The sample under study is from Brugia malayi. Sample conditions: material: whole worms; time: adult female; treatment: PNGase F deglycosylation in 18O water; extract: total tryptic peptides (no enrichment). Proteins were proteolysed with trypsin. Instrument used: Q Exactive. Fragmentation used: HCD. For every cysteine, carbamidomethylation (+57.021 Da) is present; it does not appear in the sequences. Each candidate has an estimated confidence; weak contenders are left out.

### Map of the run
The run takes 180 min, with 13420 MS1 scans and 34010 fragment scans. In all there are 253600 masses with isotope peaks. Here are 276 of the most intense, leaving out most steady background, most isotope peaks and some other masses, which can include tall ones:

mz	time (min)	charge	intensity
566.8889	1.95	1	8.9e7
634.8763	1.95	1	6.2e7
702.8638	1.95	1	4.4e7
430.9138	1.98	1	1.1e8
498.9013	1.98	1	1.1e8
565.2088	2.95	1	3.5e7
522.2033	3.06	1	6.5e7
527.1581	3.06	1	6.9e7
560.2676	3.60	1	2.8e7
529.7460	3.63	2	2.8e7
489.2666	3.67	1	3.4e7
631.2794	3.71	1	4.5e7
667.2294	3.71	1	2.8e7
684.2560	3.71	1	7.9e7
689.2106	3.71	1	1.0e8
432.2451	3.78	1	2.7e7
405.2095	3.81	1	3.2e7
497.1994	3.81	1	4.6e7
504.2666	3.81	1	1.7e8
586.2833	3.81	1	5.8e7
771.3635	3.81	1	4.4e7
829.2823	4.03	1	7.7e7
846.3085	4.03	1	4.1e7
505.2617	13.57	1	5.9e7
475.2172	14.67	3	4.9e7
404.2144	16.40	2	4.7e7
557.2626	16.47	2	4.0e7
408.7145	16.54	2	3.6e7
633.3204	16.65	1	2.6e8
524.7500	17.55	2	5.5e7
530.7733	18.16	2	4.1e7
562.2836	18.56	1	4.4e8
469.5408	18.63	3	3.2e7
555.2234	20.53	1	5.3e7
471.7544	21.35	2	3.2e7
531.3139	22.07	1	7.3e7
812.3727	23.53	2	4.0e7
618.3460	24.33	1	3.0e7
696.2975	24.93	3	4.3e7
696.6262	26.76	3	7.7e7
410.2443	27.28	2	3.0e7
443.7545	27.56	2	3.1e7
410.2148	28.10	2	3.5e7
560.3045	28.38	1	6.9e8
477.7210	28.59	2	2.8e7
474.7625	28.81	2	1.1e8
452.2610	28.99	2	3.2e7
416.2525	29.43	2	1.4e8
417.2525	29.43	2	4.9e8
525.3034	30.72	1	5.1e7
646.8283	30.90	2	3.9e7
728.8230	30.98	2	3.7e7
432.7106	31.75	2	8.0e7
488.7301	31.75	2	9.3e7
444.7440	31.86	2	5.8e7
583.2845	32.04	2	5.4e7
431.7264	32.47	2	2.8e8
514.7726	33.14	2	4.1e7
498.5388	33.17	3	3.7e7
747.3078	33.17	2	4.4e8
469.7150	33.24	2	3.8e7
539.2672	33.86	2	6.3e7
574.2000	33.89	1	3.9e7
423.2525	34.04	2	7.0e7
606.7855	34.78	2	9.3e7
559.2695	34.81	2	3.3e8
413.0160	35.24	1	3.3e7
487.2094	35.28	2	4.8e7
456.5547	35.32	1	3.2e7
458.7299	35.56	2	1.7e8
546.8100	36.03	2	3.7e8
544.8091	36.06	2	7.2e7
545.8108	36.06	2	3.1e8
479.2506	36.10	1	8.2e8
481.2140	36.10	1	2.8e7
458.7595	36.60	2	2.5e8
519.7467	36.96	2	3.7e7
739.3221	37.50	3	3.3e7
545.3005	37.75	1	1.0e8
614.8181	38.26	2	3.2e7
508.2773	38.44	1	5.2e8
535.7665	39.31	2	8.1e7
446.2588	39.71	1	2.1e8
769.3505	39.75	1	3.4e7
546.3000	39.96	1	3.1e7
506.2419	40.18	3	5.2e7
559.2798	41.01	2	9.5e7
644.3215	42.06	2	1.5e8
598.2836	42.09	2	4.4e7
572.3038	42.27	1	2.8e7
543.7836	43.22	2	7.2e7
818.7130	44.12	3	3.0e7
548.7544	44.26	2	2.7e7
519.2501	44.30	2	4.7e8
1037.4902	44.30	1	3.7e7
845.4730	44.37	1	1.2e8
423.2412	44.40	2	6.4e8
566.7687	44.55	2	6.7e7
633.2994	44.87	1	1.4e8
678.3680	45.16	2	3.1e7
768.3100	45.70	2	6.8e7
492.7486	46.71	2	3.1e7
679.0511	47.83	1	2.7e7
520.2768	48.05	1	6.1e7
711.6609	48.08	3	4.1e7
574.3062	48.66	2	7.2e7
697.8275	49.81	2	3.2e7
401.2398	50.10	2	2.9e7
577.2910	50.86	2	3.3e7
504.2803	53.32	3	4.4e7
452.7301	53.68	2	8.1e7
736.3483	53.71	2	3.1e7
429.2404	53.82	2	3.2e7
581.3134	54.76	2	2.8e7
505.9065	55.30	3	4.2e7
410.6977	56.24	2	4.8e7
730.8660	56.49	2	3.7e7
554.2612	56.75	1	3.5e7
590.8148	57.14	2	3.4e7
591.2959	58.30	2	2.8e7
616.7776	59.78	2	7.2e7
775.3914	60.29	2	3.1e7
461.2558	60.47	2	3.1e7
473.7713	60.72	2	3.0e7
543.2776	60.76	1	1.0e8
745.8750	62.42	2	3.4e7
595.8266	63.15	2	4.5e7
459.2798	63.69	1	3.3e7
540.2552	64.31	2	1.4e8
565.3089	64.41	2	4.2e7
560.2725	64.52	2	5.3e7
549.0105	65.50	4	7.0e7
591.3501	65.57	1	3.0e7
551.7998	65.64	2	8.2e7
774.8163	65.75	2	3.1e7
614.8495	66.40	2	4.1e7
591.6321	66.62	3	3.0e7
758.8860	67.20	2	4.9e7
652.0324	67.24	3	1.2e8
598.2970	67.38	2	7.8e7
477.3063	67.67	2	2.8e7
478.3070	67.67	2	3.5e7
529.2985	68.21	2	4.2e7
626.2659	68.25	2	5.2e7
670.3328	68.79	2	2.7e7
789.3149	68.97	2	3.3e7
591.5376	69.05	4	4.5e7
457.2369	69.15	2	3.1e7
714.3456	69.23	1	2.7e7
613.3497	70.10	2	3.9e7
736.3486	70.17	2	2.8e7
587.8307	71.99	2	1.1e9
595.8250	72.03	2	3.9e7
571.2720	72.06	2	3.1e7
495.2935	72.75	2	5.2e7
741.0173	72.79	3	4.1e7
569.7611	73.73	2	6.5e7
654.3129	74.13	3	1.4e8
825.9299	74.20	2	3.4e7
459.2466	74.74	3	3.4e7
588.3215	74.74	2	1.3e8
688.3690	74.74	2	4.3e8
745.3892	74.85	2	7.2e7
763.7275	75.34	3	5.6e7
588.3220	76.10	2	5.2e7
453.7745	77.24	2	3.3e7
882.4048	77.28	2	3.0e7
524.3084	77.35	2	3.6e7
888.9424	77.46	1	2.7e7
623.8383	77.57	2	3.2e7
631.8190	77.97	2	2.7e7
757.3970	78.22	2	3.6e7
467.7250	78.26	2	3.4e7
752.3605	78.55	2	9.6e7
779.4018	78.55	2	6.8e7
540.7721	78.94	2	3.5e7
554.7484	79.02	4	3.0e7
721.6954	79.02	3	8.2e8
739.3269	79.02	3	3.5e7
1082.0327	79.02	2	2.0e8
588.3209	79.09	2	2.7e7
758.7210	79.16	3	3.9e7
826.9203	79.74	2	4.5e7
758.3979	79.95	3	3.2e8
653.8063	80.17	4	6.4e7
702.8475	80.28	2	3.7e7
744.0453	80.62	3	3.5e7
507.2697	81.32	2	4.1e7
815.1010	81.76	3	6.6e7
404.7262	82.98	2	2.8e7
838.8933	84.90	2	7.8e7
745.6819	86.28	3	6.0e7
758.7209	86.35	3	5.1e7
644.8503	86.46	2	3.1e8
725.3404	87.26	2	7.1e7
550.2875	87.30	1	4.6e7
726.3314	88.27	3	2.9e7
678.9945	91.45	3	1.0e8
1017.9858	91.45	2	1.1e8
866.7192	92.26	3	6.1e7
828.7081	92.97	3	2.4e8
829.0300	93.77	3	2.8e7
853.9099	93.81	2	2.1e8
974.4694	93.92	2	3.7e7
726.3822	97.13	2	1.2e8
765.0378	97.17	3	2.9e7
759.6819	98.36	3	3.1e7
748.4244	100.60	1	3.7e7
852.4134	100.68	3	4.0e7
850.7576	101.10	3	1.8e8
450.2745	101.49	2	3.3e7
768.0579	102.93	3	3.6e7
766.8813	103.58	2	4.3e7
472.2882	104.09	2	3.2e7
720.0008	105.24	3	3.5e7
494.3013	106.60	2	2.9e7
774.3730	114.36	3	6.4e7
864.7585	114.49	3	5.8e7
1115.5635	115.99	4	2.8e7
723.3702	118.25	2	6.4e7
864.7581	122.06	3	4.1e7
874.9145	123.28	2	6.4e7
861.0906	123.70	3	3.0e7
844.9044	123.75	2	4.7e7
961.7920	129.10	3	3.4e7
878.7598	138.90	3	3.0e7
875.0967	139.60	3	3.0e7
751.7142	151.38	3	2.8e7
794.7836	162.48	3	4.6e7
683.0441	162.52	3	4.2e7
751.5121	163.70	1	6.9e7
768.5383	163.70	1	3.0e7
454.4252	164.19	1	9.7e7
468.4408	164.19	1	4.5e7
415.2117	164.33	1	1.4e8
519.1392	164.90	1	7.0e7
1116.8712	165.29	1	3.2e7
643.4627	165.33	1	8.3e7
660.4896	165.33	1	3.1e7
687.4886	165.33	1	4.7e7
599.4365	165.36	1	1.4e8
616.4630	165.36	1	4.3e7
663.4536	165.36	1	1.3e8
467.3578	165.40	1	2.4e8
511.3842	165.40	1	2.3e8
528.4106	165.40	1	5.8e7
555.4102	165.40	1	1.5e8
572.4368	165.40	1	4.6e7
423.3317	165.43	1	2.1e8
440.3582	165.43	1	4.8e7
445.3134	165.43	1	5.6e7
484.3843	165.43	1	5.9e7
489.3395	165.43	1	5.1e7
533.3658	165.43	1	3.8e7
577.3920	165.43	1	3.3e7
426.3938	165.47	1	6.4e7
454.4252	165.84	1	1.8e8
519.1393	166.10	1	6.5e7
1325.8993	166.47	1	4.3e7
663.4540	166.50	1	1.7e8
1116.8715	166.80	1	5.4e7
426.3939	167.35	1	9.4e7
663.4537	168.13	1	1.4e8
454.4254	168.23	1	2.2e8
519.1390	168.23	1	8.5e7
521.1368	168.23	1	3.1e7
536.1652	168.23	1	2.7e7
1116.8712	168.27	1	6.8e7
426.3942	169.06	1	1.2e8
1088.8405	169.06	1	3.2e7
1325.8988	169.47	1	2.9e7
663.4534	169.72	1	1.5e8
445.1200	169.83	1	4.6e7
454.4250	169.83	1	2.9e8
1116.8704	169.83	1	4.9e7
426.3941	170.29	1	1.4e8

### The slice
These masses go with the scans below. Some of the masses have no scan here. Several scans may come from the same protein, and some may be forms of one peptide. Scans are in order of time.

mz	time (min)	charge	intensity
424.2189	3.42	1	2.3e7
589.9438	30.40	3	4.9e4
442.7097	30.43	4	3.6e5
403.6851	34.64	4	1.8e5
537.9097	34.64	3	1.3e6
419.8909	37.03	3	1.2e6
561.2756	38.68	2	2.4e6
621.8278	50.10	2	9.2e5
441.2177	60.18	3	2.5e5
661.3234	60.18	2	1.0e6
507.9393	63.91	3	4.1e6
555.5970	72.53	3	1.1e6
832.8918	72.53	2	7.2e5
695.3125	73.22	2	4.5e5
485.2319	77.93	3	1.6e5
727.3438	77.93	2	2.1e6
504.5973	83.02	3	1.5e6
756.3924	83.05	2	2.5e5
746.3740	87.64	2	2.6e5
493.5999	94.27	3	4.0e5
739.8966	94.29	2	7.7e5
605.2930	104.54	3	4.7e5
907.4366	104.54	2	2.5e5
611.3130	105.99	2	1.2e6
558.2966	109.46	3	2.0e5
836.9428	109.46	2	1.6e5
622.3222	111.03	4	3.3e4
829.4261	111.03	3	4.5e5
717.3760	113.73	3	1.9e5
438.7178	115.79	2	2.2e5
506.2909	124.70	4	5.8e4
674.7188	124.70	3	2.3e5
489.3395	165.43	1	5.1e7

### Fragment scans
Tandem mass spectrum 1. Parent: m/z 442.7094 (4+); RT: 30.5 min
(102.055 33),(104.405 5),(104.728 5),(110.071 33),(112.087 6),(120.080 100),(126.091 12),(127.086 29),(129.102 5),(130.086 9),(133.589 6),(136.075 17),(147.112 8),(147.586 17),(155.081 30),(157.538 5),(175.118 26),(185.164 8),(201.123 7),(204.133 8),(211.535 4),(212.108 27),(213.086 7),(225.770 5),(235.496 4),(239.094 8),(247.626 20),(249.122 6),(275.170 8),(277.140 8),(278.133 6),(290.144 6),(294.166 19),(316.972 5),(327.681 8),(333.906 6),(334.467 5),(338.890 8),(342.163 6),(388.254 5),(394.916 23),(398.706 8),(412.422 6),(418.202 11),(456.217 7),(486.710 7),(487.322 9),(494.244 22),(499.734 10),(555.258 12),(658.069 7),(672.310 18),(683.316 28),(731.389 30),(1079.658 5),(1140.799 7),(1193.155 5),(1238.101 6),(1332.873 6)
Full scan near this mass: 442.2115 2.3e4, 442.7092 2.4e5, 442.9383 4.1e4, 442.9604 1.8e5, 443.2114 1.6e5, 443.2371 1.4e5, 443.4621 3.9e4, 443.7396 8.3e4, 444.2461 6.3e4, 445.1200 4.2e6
Candidate peptides: {"RHEAFESDLGAHQDR": "very strong"}
From: Alpha-actinin, sarcomeric (Bma-atn-1, A0A4E9FQY1)
Fragment ions: 102.055 imm(E), 110.071 imm(H), 112.087 imm(R-NH3), 120.080 imm(F), 147.586 b2^2, 175.118 y1, 212.108 b3^2, 247.626 b4^2, 277.140 b2-NH3, 278.133 y4^2, 290.144 y2, 294.166 b2, 342.163 y6^2, 398.706 y7^2, 418.202 y3, 456.217 y8^2, 486.710 b8^2, 494.244 b4, 499.734 y9^2, 555.258 y4, 683.316 y6

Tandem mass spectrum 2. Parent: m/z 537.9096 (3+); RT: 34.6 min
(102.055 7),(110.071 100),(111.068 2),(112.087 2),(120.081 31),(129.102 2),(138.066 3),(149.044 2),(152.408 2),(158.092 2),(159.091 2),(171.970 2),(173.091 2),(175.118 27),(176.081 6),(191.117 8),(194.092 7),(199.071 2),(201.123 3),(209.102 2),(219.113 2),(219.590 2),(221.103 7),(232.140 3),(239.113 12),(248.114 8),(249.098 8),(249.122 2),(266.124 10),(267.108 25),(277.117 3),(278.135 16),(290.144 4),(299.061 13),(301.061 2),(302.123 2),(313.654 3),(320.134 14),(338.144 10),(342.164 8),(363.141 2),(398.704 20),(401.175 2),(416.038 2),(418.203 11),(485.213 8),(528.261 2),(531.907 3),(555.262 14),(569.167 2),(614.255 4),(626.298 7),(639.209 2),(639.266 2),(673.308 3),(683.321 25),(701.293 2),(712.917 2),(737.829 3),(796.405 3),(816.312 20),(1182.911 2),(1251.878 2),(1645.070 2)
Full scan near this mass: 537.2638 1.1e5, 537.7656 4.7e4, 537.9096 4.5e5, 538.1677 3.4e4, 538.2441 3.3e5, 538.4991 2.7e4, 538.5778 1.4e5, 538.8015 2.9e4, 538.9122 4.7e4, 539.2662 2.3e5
Relative to scan 1, this peptide measures about 156.10 Da lighter. Recurring here: scan 1's y1, y2, y3, y4, y4^2, y6, y6^2 and y7^2. Moved by the same mass: that scan's b4 to 338.144 (b3 here).
Candidate peptides: {"HEAFESDLGAHQDR": "very strong"}
From: Alpha-actinin, sarcomeric (Bma-atn-1, A0A4E9FQY1)
Fragment ions: 102.055 imm(E), 110.071 imm(H), 112.087 imm(R-NH3), 120.081 imm(F), 158.092 y1-NH3, 175.118 y1, 191.117 AF-CO internal, 209.102 AH internal, 219.113 AF internal, 239.113 a2, 249.098 b2-H2O, 249.122 FE-CO internal, 266.124 HQ internal, 267.108 b2, 277.117 FE internal, 278.135 y4^2, 290.144 y2, 313.654 y5^2, 320.134 b3-H2O, 338.144 b3, 342.164 y6^2, 398.704 y7^2, 401.175 y3-NH3, 418.203 y3, 485.213 b4, 531.907 precursor-H2O^3, 555.262 y4, 614.255 b5, 626.298 y5, 673.308 y12^2, 683.321 y6, 701.293 b6, 737.829 y13^2, 796.405 y7, 816.312 b7

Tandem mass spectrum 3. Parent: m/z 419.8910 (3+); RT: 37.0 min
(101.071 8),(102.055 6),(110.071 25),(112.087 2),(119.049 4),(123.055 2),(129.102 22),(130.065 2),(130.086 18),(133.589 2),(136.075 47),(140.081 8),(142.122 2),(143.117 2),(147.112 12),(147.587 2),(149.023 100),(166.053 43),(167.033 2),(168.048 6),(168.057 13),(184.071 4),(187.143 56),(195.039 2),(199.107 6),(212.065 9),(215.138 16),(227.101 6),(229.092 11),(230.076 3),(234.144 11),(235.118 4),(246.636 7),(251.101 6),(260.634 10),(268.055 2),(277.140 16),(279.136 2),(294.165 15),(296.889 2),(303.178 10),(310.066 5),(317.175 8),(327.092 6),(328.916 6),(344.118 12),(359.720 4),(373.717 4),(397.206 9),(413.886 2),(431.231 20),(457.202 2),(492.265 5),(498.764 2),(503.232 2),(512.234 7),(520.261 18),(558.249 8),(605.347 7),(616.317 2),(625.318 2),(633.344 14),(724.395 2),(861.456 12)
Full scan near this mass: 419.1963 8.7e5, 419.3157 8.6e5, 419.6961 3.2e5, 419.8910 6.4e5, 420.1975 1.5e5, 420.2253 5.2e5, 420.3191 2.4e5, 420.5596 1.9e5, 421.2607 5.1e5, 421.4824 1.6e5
Candidate peptides: {"HRPELIDYSK": "very strong"}
From: Alpha-actinin, sarcomeric (Bma-atn-1, A0A4E9FQY1)
Fragment ions: 102.055 imm(E), 110.071 imm(H), 112.087 imm(R-NH3), 129.102 y1-H2O, 130.086 y1-NH3, 136.075 imm(Y), 147.112 y1, 147.587 b2^2, 199.107 y3^2, 234.144 y2, 260.634 b4^2, 277.140 b2-NH3, 294.165 b2, 317.175 b5^2, 373.717 b6^2, 397.206 y3, 413.886 precursor-H2O^3, 431.231 b7^2, 492.265 a4, 503.232 b4-NH3, 512.234 y4, 520.261 b4, 605.347 a5, 616.317 b5-NH3, 625.318 y5, 633.344 b5, 861.456 b7

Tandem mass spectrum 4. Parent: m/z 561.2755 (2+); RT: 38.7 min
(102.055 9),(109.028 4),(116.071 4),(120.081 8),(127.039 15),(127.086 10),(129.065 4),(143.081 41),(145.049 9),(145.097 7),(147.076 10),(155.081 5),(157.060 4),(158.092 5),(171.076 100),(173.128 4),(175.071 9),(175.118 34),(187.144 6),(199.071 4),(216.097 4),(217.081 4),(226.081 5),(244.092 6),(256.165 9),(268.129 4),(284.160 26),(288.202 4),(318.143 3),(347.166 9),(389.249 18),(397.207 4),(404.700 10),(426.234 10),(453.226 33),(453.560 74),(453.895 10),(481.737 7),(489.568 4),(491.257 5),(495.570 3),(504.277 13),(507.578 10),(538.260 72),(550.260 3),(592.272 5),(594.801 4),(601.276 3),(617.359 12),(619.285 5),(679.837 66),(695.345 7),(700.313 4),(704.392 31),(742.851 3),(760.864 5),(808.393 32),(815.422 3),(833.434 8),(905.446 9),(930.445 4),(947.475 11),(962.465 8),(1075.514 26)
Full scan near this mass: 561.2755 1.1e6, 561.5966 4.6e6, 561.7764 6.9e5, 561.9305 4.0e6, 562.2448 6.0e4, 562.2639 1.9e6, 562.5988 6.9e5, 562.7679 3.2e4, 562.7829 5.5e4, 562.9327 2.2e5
Candidate peptides: {"SSNESLDTIR": "very strong"}
From: Alpha-actinin, sarcomeric (Bma-atn-1, A0A4E9FQY1)
Fragment ions: 102.055 imm(E), 147.076 a2, 157.060 b2-H2O, 158.092 y1-NH3, 175.071 b2, 175.118 y1, 288.202 y2, 389.249 y3, 504.277 y4, 617.359 y5, 704.392 y6, 815.422 y7-H2O, 833.434 y7, 930.445 y8-NH3, 947.475 y8

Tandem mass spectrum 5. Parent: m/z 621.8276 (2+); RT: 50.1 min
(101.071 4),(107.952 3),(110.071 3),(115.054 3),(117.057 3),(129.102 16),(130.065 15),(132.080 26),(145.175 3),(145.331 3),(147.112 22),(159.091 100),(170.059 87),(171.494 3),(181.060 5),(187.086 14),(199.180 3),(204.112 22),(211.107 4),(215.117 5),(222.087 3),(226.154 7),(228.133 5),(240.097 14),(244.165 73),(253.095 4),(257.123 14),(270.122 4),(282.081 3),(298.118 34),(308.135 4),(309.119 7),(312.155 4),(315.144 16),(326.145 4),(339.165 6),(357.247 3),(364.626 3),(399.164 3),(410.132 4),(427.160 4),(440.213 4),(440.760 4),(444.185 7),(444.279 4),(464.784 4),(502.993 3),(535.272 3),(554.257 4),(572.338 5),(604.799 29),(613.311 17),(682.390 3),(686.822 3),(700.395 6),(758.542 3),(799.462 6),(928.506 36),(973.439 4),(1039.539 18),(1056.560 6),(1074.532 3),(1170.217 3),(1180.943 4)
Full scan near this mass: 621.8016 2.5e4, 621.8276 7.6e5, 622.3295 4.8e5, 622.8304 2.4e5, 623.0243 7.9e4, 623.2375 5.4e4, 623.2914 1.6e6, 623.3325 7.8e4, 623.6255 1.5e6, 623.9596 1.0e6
Candidate peptides: {"WQEVQQSIPK": "very strong"}
From: Alpha-actinin, sarcomeric (Bma-atn-1, A0A4E9FQY1)
Fragment ions: 101.071 imm(Q), 129.102 y1-H2O, 147.112 y1, 159.091 imm(W), 226.154 y2-H2O, 228.133 VQ internal, 244.165 y2, 257.123 QQ internal, 298.118 b2-NH3, 315.144 b2, 357.247 y3, 427.160 b3-NH3, 444.185 b3, 444.279 y4, 572.338 y5, 613.311 precursor-NH3^2, 682.390 y6-H2O, 700.395 y6, 799.462 y7, 928.506 y8, 1039.539 y9-NH3, 1056.560 y9

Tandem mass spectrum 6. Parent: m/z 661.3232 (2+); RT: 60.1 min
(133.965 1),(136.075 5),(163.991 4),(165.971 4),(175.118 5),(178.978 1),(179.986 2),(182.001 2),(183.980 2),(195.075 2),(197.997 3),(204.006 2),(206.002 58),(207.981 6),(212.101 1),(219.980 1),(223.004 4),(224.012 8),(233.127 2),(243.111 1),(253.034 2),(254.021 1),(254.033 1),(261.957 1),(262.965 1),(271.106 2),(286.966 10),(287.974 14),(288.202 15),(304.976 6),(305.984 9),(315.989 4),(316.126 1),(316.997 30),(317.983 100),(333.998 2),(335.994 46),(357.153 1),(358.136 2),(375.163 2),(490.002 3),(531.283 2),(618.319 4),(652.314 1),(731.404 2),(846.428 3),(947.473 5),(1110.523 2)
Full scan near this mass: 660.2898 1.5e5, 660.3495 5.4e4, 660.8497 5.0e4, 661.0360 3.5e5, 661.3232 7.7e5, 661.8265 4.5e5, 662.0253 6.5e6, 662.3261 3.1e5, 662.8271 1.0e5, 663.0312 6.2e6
Candidate peptides: {"NPYTDLSGADIR": "strong"}
From: Alpha-actinin, sarcomeric (Bma-atn-1, A0A4E9FQY1)
Fragment ions: 136.075 imm(Y), 175.118 y1, 195.075 b2-NH3, 212.101 b2, 288.202 y2, 357.153 b3-H2O, 358.136 b3-NH3, 375.163 b3, 531.283 y5, 618.319 y6, 652.314 precursor-H2O^2, 731.404 y7, 846.428 y8, 947.473 y9, 1110.523 y10

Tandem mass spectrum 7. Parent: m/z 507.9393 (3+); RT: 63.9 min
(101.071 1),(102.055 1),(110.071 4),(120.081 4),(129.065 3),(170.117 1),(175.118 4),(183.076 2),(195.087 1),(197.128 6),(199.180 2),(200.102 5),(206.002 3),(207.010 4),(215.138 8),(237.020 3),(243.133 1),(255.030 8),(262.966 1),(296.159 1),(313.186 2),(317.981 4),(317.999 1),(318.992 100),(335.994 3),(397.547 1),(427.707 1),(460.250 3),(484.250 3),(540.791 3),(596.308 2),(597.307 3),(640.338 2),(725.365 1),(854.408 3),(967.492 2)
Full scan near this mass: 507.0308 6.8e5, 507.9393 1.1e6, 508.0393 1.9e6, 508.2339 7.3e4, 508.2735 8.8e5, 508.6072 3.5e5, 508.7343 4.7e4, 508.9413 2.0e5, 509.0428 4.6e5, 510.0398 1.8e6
Candidate peptides: {"EIAQLIEQHGLDR": "very strong"}
From: Alpha-actinin, sarcomeric (Bma-atn-1, A0A4E9FQY1)
Fragment ions: 101.071 imm(Q), 102.055 a1, 110.071 imm(H), 175.118 y1, 215.138 a2, 243.133 b2, 296.159 b3-H2O, 313.186 IAQ internal, 427.707 y7^2, 460.250 y4, 484.250 y8^2, 540.791 y9^2, 596.308 y10-NH3^2, 597.307 y5, 640.338 y11^2, 725.365 y6, 854.408 y7, 967.492 y8

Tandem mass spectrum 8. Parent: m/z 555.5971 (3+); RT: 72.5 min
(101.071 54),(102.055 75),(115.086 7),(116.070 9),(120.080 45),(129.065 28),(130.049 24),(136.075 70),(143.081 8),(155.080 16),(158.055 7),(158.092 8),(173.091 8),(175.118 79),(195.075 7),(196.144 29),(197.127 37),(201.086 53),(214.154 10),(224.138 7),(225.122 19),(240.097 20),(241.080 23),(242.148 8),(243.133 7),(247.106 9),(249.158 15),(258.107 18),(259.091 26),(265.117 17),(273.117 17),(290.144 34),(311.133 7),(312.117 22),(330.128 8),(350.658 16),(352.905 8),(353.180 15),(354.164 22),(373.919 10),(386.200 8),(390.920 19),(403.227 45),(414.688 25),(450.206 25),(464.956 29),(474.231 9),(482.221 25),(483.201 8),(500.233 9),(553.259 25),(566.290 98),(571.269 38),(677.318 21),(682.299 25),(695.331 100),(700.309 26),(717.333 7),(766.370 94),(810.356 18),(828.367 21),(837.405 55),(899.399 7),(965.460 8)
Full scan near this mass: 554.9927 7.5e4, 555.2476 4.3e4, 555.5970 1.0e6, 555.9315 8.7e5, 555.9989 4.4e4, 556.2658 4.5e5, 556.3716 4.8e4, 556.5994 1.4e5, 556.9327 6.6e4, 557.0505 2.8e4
Candidate peptides: {"QLEEAEQAAEYLDR": "very strong"}
From: Alpha-actinin, sarcomeric (Bma-atn-1, A0A4E9FQY1)
Fragment ions: 101.071 a1, 102.055 imm(E), 115.086 AA-CO internal, 136.075 imm(Y), 143.081 AA internal, 158.092 y1-NH3, 173.091 EA-CO internal, 175.118 y1, 201.086 EA internal, 214.154 a2, 224.138 b2-H2O, 225.122 b2-NH3, 240.097 EQ-H2O internal, 241.080 EE-H2O internal, 242.148 b2, 243.133 LE internal, 258.107 EQ internal, 259.091 EE internal, 273.117 y2-NH3, 290.144 y2, 312.117 EEA-H2O internal, 330.128 EEA internal, 353.180 b3-H2O, 354.164 b3-NH3, 386.200 y3-NH3, 403.227 y3, 474.231 y8-H2O^2, 482.221 b4-H2O, 483.201 b4-NH3, 500.233 b4, 553.259 b5-H2O, 566.290 y4, 571.269 b5, 677.318 y5-H2O, 682.299 b6-H2O, 695.331 y5, 700.309 b6, 766.370 y6, 810.356 b7-H2O, 828.367 b7, 837.405 y7, 899.399 b8, 965.460 y8

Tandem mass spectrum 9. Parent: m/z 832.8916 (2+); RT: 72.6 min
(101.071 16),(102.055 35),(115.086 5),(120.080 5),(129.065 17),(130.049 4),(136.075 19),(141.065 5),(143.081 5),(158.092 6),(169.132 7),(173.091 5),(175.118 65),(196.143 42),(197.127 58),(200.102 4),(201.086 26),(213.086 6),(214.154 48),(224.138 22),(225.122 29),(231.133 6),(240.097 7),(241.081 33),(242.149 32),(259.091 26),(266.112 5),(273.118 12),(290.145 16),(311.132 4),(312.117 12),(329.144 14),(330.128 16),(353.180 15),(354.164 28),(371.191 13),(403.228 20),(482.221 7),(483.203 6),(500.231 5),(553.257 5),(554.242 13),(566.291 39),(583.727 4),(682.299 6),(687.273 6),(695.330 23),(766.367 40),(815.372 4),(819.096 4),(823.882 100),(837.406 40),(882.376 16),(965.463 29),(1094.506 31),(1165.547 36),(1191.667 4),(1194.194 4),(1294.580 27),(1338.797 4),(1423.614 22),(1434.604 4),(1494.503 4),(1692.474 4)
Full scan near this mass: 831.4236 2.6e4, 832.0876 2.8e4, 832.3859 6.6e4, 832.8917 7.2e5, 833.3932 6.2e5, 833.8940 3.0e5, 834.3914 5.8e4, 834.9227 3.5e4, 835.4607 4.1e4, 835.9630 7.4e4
The same neutral mass as scan 8, at another charge and at about the same time. Shared peaks include that scan's y1, y2, y3, y4, y5, y6, y7 and y8.
Candidate peptides: {"QLEEAEQAAEYLDR": "very strong"}
From: Alpha-actinin, sarcomeric (Bma-atn-1, A0A4E9FQY1)
Fragment ions: 101.071 a1, 102.055 imm(E), 115.086 AA-CO internal, 136.075 imm(Y), 143.081 AA internal, 158.092 y1-NH3, 173.091 EA-CO internal, 175.118 y1, 200.102 QA internal, 201.086 EA internal, 214.154 a2, 224.138 b2-H2O, 225.122 b2-NH3, 241.081 EE-H2O internal, 242.149 b2, 259.091 EE internal, 273.118 y2-NH3, 290.145 y2, 311.132 AEQ-H2O internal, 312.117 EEA-H2O internal, 329.144 AEQ internal, 330.128 EEA internal, 353.180 b3-H2O, 354.164 b3-NH3, 371.191 b3, 403.228 y3, 482.221 b4-H2O, 483.203 b4-NH3, 500.231 b4, 553.257 b5-H2O, 554.242 b5-NH3, 566.291 y4, 682.299 b6-H2O, 695.330 y5, 766.367 y6, 823.882 precursor-H2O^2, 837.406 y7, 882.376 b8-NH3, 965.463 y8, 1094.506 y9, 1165.547 y10, 1294.580 y11, 1423.614 y12

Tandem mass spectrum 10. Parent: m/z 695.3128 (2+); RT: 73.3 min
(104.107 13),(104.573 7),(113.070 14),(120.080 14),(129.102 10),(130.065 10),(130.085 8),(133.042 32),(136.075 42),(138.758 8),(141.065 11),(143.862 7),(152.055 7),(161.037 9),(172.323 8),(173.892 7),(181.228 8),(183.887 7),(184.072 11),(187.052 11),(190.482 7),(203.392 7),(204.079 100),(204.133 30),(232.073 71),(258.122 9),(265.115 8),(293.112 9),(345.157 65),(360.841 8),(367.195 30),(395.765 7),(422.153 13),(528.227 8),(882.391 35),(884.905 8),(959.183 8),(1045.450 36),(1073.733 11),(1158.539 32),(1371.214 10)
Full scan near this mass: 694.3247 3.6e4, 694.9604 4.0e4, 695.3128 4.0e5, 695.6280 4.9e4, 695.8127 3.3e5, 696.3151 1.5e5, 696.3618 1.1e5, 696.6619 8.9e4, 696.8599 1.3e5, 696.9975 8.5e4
Candidate peptides: {"CALYEEWAYGK": "very strong"}
From: Alpha-actinin, sarcomeric (Bma-atn-1, A0A4E9FQY1)
Fragment ions: 129.102 y1-H2O, 130.085 y1-NH3, 133.042 a1, 136.075 imm(Y), 204.079 a2, 204.133 y2, 232.073 b2, 258.122 WA internal, 265.115 YE-CO internal, 293.112 YE internal, 345.157 b3, 367.195 y3, 422.153 YEE internal, 882.391 y7, 1045.450 y8, 1158.539 y9

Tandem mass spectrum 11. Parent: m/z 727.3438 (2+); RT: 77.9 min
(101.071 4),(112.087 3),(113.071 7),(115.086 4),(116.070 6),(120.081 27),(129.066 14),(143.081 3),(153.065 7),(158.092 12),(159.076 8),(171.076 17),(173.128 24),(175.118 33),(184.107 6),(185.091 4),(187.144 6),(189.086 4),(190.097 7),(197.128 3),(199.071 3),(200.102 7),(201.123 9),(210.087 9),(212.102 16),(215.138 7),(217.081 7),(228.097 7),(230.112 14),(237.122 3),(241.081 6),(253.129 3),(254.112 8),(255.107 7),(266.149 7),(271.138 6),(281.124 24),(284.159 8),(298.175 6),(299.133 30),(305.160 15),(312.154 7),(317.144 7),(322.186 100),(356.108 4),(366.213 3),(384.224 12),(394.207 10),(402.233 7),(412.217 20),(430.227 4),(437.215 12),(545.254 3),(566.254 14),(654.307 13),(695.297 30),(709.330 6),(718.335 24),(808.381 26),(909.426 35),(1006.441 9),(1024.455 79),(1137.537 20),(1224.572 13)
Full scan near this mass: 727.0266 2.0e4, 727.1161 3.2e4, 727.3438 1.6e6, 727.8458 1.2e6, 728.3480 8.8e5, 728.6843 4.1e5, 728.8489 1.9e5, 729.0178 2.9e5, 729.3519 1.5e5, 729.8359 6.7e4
Candidate peptides: {"AGTSIDTIEEDFR": "very strong"}
From: Alpha-actinin, sarcomeric (Bma-atn-1, A0A4E9FQY1)
Fragment ions: 101.071 a2, 112.087 imm(R-NH3), 120.081 imm(F), 129.066 b2, 158.092 y1-NH3, 159.076 GT internal, 171.076 TS-H2O internal, 173.128 SI-CO internal, 175.118 y1, 187.144 TI-CO internal, 189.086 TS internal, 197.128 TI-H2O internal, 199.071 DT-H2O internal, 201.123 SI internal, 212.102 b3-H2O, 215.138 TI internal, 217.081 DT internal, 230.112 b3, 299.133 b4-H2O, 305.160 y2-NH3, 317.144 b4, 322.186 y2, 402.233 a5, 412.217 b5-H2O, 430.227 b5, 437.215 y3, 545.254 b6, 566.254 y4, 654.307 y11-H2O^2, 695.297 y5, 718.335 precursor-H2O^2, 808.381 y6, 909.426 y7, 1006.441 y8-H2O, 1024.455 y8, 1137.537 y9, 1224.572 y10

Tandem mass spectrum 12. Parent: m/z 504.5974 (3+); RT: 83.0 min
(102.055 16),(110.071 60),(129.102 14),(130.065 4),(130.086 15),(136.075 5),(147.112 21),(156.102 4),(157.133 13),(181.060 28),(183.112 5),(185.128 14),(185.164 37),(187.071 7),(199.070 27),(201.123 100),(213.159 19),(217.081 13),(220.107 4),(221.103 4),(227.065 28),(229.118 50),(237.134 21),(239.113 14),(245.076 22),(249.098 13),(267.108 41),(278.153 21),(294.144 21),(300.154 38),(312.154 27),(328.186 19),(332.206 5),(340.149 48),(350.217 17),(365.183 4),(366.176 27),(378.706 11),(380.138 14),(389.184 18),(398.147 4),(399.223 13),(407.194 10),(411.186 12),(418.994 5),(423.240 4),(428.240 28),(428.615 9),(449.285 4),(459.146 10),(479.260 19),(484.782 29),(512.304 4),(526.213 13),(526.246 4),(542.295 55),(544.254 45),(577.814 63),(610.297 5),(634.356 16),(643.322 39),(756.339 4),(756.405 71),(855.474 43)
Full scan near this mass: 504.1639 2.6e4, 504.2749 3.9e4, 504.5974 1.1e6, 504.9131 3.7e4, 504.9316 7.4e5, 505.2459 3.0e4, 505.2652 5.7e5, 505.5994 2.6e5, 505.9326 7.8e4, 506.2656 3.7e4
Candidate peptides: {"EDLADIVIVHEMK": "very strong"}
From: Alpha-actinin, sarcomeric (Bma-atn-1, A0A4E9FQY1)
Fragment ions: 102.055 a1, 110.071 imm(H), 129.102 y1-H2O, 130.086 y1-NH3, 147.112 y1, 157.133 LA-CO internal, 185.128 LA internal, 185.164 IV-CO internal, 187.071 AD internal, 201.123 DL-CO internal, 213.159 IV internal, 217.081 a2, 227.065 b2-H2O, 229.118 DL internal, 237.134 VH internal, 239.113 HE-CO internal, 245.076 b2, 249.098 HE-H2O internal, 267.108 HE internal, 278.153 y2, 300.154 DLA internal, 328.186 DIV internal, 340.149 b3-H2O, 350.217 IVH internal, 366.176 VHE internal, 378.706 y6^2, 380.138 HEM-H2O internal, 389.184 y3-H2O, 398.147 HEM internal, 399.223 ADIV internal, 407.194 y3, 411.186 b4-H2O, 423.240 y11^3, 428.240 y7^2, 449.285 VIVH internal, 479.260 IVHE internal, 484.782 y8^2, 526.213 b5-H2O, 526.246 y4-H2O, 542.295 y9^2, 544.254 y4, 577.814 y10^2, 634.356 y11^2, 643.322 y5, 756.405 y6, 855.474 y7

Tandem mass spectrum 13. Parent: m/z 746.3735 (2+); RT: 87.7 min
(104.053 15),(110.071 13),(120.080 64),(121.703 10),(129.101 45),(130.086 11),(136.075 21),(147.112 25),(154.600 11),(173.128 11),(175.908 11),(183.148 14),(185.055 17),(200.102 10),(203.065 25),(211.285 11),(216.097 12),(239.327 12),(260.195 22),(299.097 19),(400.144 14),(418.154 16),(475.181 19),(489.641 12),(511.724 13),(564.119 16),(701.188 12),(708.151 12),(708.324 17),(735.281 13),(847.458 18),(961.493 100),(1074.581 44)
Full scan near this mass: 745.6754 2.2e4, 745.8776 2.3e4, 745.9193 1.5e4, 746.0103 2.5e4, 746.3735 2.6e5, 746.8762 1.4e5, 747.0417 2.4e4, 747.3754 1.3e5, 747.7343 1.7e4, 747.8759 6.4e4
Candidate peptides: unidentified

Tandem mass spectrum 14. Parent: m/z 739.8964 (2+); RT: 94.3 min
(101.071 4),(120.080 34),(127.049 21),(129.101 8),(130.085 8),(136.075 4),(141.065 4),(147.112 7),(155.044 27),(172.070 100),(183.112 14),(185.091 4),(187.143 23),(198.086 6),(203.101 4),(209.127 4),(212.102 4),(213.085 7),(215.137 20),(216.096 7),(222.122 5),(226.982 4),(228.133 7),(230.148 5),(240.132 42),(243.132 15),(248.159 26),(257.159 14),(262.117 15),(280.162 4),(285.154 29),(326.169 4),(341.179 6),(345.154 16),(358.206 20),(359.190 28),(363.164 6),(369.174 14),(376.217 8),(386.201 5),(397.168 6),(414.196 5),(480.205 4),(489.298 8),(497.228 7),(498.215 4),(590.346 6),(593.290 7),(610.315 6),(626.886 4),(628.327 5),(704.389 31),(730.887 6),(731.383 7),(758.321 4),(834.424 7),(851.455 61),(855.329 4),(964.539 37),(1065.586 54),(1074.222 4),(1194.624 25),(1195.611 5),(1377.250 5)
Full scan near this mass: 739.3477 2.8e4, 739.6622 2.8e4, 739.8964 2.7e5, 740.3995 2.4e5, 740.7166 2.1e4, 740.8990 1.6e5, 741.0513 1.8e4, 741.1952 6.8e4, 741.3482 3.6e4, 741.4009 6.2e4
Candidate peptides: {"GNLETLFNTLQTK": "very strong"}
From: Alpha-actinin, sarcomeric (Bma-atn-1, A0A4E9FQY1)
Fragment ions: 101.071 imm(Q), 120.080 imm(F), 129.101 y1-H2O, 130.085 y1-NH3, 147.112 y1, 155.044 b2-NH3, 172.070 b2, 187.143 TL-CO internal, 198.086 NT-H2O internal, 215.137 TL internal, 216.096 NT internal, 228.133 NL internal, 230.148 y2-H2O, 243.132 LE internal, 248.159 y2, 257.159 a3, 262.117 FN internal, 285.154 b3, 345.154 FNT-H2O internal, 358.206 y3-H2O, 359.190 y3-NH3, 363.164 FNT internal, 376.217 y3, 386.201 a4, 397.168 b4-NH3, 414.196 b4, 489.298 y4, 497.228 b5-H2O, 498.215 b5-NH3, 590.346 y5, 610.315 b6-H2O, 628.327 b6, 704.389 y6, 730.887 precursor-H2O^2, 731.383 precursor-NH3^2, 834.424 y7-NH3, 851.455 y7, 964.539 y8, 1065.586 y9, 1194.624 y10

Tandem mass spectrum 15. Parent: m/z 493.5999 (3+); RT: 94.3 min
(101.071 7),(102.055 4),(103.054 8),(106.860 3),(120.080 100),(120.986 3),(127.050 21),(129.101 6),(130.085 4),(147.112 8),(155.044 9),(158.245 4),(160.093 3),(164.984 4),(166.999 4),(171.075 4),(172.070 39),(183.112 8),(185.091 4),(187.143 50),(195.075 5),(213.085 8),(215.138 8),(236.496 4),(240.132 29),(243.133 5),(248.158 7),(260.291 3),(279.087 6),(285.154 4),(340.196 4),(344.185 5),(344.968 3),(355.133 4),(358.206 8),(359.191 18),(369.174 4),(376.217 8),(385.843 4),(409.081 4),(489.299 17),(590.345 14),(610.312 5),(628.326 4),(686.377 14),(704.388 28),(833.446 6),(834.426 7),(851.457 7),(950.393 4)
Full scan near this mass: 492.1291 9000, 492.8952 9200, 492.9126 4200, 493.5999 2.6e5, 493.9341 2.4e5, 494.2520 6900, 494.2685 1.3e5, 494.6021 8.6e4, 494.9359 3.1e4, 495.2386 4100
Same neutral mass as scan 14, at another charge and at about the same time. Shared peaks include that scan's b6, y1, y2, y3, y4, y5, y6 and y7.
Candidate peptides: {"GNLETLFNTLQTK": "very strong"}
From: Alpha-actinin, sarcomeric (Bma-atn-1, A0A4E9FQY1)
Fragment ions: 101.071 imm(Q), 102.055 imm(E), 120.080 imm(F), 129.101 y1-H2O, 130.085 y1-NH3, 147.112 y1, 155.044 b2-NH3, 172.070 b2, 187.143 TL-CO internal, 215.138 TL internal, 243.133 LE internal, 248.158 y2, 285.154 b3, 344.185 y6-NH3^2, 358.206 y3-H2O, 359.191 y3-NH3, 376.217 y3, 489.299 y4, 590.345 y5, 610.312 b6-H2O, 628.326 b6, 686.377 y6-H2O, 704.388 y6, 833.446 y7-H2O, 834.426 y7-NH3, 851.457 y7

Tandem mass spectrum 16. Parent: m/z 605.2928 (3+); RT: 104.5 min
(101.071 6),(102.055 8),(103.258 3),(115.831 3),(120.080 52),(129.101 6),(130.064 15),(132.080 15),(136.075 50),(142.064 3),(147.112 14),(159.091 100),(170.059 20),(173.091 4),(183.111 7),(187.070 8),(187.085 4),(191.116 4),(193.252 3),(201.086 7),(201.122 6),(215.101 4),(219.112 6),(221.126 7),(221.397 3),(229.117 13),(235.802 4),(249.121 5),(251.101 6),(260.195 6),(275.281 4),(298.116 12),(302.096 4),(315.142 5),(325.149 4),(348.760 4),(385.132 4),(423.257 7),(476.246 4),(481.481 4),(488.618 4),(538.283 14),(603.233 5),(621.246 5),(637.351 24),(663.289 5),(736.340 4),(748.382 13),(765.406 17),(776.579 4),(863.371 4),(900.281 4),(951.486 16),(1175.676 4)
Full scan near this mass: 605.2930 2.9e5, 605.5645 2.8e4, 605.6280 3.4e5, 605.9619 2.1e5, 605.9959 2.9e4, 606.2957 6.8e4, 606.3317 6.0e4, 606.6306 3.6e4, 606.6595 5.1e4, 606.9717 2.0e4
Candidate peptides: {"IDADTFAEWQVDYLK": "very strong"}
From: Alpha-galactosidase (bma-gana-1, A0A0K0JI77)
Fragment ions: 101.071 imm(Q), 102.055 imm(E), 120.080 imm(F), 129.101 y1-H2O, 136.075 imm(Y), 147.112 y1, 159.091 imm(W), 173.091 AE-CO internal, 187.070 DA internal, 191.116 FA-CO internal, 201.086 AE internal, 201.122 a2, 215.101 VD internal, 219.112 FA internal, 221.126 TF-CO internal, 229.117 b2, 249.121 TF internal, 260.195 y2, 302.096 DAD internal, 315.142 WQ internal, 423.257 y3, 476.246 y7^2, 538.283 y4, 637.351 y5, 663.289 b6, 748.382 y6-NH3, 765.406 y6, 863.371 b8, 951.486 y7

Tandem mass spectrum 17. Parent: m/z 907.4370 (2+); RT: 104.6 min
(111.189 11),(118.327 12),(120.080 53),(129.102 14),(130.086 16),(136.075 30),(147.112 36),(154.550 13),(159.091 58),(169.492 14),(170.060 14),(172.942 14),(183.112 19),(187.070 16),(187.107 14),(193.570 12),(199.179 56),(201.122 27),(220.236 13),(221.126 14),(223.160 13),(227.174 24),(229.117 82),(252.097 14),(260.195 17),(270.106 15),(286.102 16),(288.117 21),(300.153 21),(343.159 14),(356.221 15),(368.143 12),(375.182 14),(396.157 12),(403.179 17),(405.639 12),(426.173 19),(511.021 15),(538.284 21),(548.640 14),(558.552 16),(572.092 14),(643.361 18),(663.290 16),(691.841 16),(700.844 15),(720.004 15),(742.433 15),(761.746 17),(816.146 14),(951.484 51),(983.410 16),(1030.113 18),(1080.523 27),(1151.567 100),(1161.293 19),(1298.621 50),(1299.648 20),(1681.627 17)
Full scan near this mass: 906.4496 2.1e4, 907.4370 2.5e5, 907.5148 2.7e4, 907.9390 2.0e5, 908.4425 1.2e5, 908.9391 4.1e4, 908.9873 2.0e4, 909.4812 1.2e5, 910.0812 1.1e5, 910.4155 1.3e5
The same neutral mass as scan 16, at another charge and at about the same time. Recurring here: scan 16's b2, b6, y1, y2, y4 and y7.
Candidate peptides: {"IDADTFAEWQVDYLK": "very strong"}
From: Alpha-galactosidase (bma-gana-1, A0A0K0JI77)
Fragment ions: 120.080 imm(F), 129.102 y1-H2O, 130.086 y1-NH3, 136.075 imm(Y), 147.112 y1, 159.091 imm(W), 187.070 DA internal, 201.122 a2, 229.117 b2, 260.195 y2, 270.106 ADT-H2O internal, 288.117 ADT internal, 300.153 b3, 343.159 QVD internal, 538.284 y4, 663.290 b6, 951.484 y7, 1080.523 y8, 1151.567 y9, 1298.621 y10

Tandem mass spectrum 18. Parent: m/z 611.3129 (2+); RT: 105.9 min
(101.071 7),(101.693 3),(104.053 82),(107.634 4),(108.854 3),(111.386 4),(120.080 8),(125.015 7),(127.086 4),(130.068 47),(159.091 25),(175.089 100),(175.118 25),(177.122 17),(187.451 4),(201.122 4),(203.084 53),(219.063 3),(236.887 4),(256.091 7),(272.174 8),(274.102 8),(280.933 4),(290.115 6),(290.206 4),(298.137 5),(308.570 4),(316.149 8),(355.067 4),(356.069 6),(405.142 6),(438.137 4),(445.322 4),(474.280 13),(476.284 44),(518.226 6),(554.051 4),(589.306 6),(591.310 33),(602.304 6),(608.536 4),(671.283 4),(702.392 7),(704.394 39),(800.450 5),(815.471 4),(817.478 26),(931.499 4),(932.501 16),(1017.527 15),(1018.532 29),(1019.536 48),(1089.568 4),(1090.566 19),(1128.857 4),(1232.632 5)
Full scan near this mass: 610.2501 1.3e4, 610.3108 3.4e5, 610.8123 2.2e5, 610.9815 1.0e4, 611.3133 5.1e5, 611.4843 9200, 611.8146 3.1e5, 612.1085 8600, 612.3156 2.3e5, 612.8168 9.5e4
Candidate peptides: {"MASDLLDWIR at M+2": "very strong"}
From: Alpha-actinin, sarcomeric (Bma-atn-1, A0A4E9FQY1)
Fragment ions: 104.053 imm(M), 159.091 imm(W), 175.089 a2, 175.118 y1, 203.084 b2, 256.091 ASD-H2O internal, 274.102 ASD internal, 290.115 b3, 298.137 SDL-H2O internal, 316.149 SDL internal, 405.142 b4, 474.280 y3, 518.226 b5, 589.306 y4, 702.392 y5, 815.471 y6, 1017.527 y8, 1018.532 y8 13C, 1019.536 y8 13C2

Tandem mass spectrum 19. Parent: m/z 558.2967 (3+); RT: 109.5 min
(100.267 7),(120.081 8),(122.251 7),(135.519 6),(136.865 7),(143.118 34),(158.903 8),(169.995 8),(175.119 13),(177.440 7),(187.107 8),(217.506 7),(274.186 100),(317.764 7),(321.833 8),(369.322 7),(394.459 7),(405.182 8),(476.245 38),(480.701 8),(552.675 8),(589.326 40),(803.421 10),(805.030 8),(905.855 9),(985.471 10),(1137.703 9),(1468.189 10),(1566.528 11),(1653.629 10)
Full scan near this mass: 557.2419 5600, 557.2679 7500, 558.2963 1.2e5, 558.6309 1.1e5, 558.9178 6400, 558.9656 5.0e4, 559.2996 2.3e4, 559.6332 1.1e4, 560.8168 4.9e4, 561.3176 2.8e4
Candidate peptides: {"GIEQVTLEDVLSDVR": "strong"}
From: Transcription and mRNA export factor ENY2 (Bm9035, A0A0J9XPQ1)
Fragment ions: 143.118 a2, 175.119 y1, 274.186 y2, 476.245 y4, 589.326 y5, 803.421 y7, 985.471 b9

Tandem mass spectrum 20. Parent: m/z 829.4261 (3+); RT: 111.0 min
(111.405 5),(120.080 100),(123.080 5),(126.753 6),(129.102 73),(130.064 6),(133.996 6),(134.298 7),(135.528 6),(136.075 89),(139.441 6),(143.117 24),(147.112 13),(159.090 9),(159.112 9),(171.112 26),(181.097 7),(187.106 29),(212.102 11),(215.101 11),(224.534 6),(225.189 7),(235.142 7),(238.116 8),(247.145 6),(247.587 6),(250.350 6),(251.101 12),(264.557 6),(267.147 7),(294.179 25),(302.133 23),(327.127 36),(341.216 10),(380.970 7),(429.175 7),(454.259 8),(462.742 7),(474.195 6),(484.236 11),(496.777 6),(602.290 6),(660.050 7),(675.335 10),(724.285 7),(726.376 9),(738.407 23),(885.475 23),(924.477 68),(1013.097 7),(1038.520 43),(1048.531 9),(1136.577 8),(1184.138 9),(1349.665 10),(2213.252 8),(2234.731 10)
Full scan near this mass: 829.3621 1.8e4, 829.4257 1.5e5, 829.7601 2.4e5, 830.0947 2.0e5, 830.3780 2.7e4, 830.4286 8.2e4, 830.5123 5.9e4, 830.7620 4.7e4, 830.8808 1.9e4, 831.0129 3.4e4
Candidate peptides: {"GLLKPNDFYSVDVNPTGIDFFK": "strong"}
From: Alpha-galactosidase (bma-gana-1, A0A0K0JI77)
Fragment ions: 120.080 imm(F), 129.102 y1-H2O, 136.075 imm(Y), 143.117 a2, 147.112 y1, 159.112 SV-CO internal, 171.112 b2, 187.106 SV internal, 212.102 PN internal, 215.101 VD internal, 251.101 YS internal, 294.179 y2, 302.133 SVD internal, 327.127 PND internal, 462.742 y8^2, 474.195 PNDF internal, 484.236 PTGID internal, 675.335 b12^2, 724.285 PNDFYS internal, 726.376 y6, 738.407 b7, 885.475 b8, 924.477 y8, 1038.520 y9, 1048.531 b9, 1349.665 b12

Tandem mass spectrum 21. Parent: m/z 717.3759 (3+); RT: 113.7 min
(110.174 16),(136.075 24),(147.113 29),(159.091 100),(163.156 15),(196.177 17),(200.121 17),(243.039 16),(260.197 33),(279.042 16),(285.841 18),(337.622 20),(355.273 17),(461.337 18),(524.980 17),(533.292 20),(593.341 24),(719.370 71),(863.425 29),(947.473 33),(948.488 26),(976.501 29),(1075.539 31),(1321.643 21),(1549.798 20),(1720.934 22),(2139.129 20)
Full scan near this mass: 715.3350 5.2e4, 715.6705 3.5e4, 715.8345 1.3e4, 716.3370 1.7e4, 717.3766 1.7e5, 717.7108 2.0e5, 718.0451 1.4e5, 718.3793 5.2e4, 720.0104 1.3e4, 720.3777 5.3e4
Candidate peptides: {"IGLTNSGGYLVQDLWSGELK": "strong"}
From: Alpha-galactosidase (bma-gana-1, A0A0K0JI77)
Fragment ions: 136.075 imm(Y), 147.113 y1, 159.091 imm(W), 260.197 y2, 533.292 y5, 719.370 y6, 863.425 b9, 947.473 y8, 976.501 b10, 1075.539 y9

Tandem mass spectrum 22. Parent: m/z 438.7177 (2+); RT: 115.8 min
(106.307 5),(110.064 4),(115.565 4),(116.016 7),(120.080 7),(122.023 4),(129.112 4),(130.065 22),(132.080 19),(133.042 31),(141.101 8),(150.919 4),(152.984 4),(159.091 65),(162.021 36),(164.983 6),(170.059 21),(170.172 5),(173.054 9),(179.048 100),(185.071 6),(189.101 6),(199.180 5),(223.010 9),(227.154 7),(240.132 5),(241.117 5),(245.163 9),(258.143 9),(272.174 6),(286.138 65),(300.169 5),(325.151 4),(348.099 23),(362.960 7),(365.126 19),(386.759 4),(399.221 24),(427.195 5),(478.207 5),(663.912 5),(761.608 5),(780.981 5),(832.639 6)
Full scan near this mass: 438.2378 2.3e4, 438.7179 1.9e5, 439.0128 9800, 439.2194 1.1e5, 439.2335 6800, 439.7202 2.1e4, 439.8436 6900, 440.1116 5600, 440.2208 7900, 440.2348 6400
Candidate peptides: {"DGLLLWC": "very strong"}
From: Alpha-actinin, sarcomeric (Bma-atn-1, A0A4E9FQY1)
Fragment ions: 133.042 imm(C(cam)), 159.091 imm(W), 173.054 b2, 179.048 y1, 258.143 a3, 272.174 LW-CO internal, 286.138 b3, 300.169 LW internal, 365.126 y2, 399.221 b4, 478.207 y3

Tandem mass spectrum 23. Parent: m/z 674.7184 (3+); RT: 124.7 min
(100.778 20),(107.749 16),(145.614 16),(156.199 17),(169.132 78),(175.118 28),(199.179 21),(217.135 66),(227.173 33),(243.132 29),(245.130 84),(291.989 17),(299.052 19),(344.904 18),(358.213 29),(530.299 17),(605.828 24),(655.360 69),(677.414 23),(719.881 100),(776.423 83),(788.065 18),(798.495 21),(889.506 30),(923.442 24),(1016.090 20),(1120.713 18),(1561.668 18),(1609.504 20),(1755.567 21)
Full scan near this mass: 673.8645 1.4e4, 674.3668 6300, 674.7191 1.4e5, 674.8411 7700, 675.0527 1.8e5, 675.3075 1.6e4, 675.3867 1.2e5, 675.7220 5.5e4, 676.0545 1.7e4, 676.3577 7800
Candidate peptides: {"LMLLLEVISGEALPRPDR": "strong"}
From: Alpha-actinin, sarcomeric (Bma-atn-1, A0A4E9FQY1)
Fragment ions: 175.118 y1, 199.179 LL-CO internal, 217.135 a2, 227.173 LL internal, 243.132 LE internal, 245.130 b2, 358.213 b3, 605.828 y11^2, 655.360 y12^2, 719.881 y13^2, 776.423 y14^2, 889.506 y16^2

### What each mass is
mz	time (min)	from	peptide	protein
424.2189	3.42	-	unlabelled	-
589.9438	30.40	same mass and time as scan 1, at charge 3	RHEAFESDLGAHQDR	Bma-atn-1
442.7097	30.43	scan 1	RHEAFESDLGAHQDR	Bma-atn-1
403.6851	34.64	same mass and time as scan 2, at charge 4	HEAFESDLGAHQDR	Bma-atn-1
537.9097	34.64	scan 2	HEAFESDLGAHQDR	Bma-atn-1
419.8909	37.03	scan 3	HRPELIDYSK	Bma-atn-1
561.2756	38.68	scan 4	SSNESLDTIR	Bma-atn-1
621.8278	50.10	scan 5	WQEVQQSIPK	Bma-atn-1
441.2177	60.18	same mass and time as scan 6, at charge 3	NPYTDLSGADIR	Bma-atn-1
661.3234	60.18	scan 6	NPYTDLSGADIR	Bma-atn-1
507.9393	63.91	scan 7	EIAQLIEQHGLDR	Bma-atn-1
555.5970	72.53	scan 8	QLEEAEQAAEYLDR	Bma-atn-1
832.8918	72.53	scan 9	QLEEAEQAAEYLDR	Bma-atn-1
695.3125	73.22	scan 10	CALYEEWAYGK	Bma-atn-1
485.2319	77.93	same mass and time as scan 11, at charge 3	AGTSIDTIEEDFR	Bma-atn-1
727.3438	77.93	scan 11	AGTSIDTIEEDFR	Bma-atn-1
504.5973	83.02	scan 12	EDLADIVIVHEMK	Bma-atn-1
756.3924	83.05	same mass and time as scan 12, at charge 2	EDLADIVIVHEMK	Bma-atn-1
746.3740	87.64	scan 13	unlabelled	-
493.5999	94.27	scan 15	GNLETLFNTLQTK	Bma-atn-1
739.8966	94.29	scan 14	GNLETLFNTLQTK	Bma-atn-1
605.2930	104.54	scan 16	IDADTFAEWQVDYLK	bma-gana-1
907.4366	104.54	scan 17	IDADTFAEWQVDYLK	bma-gana-1
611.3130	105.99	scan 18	MASDLLDWIR at M+2	Bma-atn-1
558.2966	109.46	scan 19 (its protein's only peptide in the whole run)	GIEQVTLEDVLSDVR	Transcription and mRNA export factor ENY2 (A0A0J9XPQ1) (rests on one peptide)
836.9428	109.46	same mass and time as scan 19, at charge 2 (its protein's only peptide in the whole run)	GIEQVTLEDVLSDVR	Transcription and mRNA export factor ENY2 (A0A0J9XPQ1) (rests on one peptide)
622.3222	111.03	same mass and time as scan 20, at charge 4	GLLKPNDFYSVDVNPTGIDFFK	bma-gana-1
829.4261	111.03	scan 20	GLLKPNDFYSVDVNPTGIDFFK	bma-gana-1
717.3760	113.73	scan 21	IGLTNSGGYLVQDLWSGELK	bma-gana-1
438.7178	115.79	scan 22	DGLLLWC	Bma-atn-1
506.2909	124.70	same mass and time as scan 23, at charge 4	LMLLLEVISGEALPRPDR	Bma-atn-1
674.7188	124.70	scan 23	LMLLLEVISGEALPRPDR	Bma-atn-1
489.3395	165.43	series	likely an ethoxylated polymer, one of a series with steps of C2H4O	-

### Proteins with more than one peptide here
- Scans 1, 2, 3, 4, 5, 6, 7, 8, 9, 10, 11, 12, 14, 15, 18, 22 and 23: 15 peptides of Alpha-actinin, sarcomeric (Bma-atn-1, A0A4E9FQY1). These scans cover residues 76-88, 93-110, 176-182, 214-223, 310-319, 329-338, 360-372, 431-441, 464-478, 524-537, 558-570, 602-614, 619-630 and 633-642 of its 917 residues.
- Scans 16, 17, 20 and 21: 3 peptides of Alpha-galactosidase (bma-gana-1, A0A0K0JI77). These scans cover residues 141-155 and 365-406 of its 412 residues.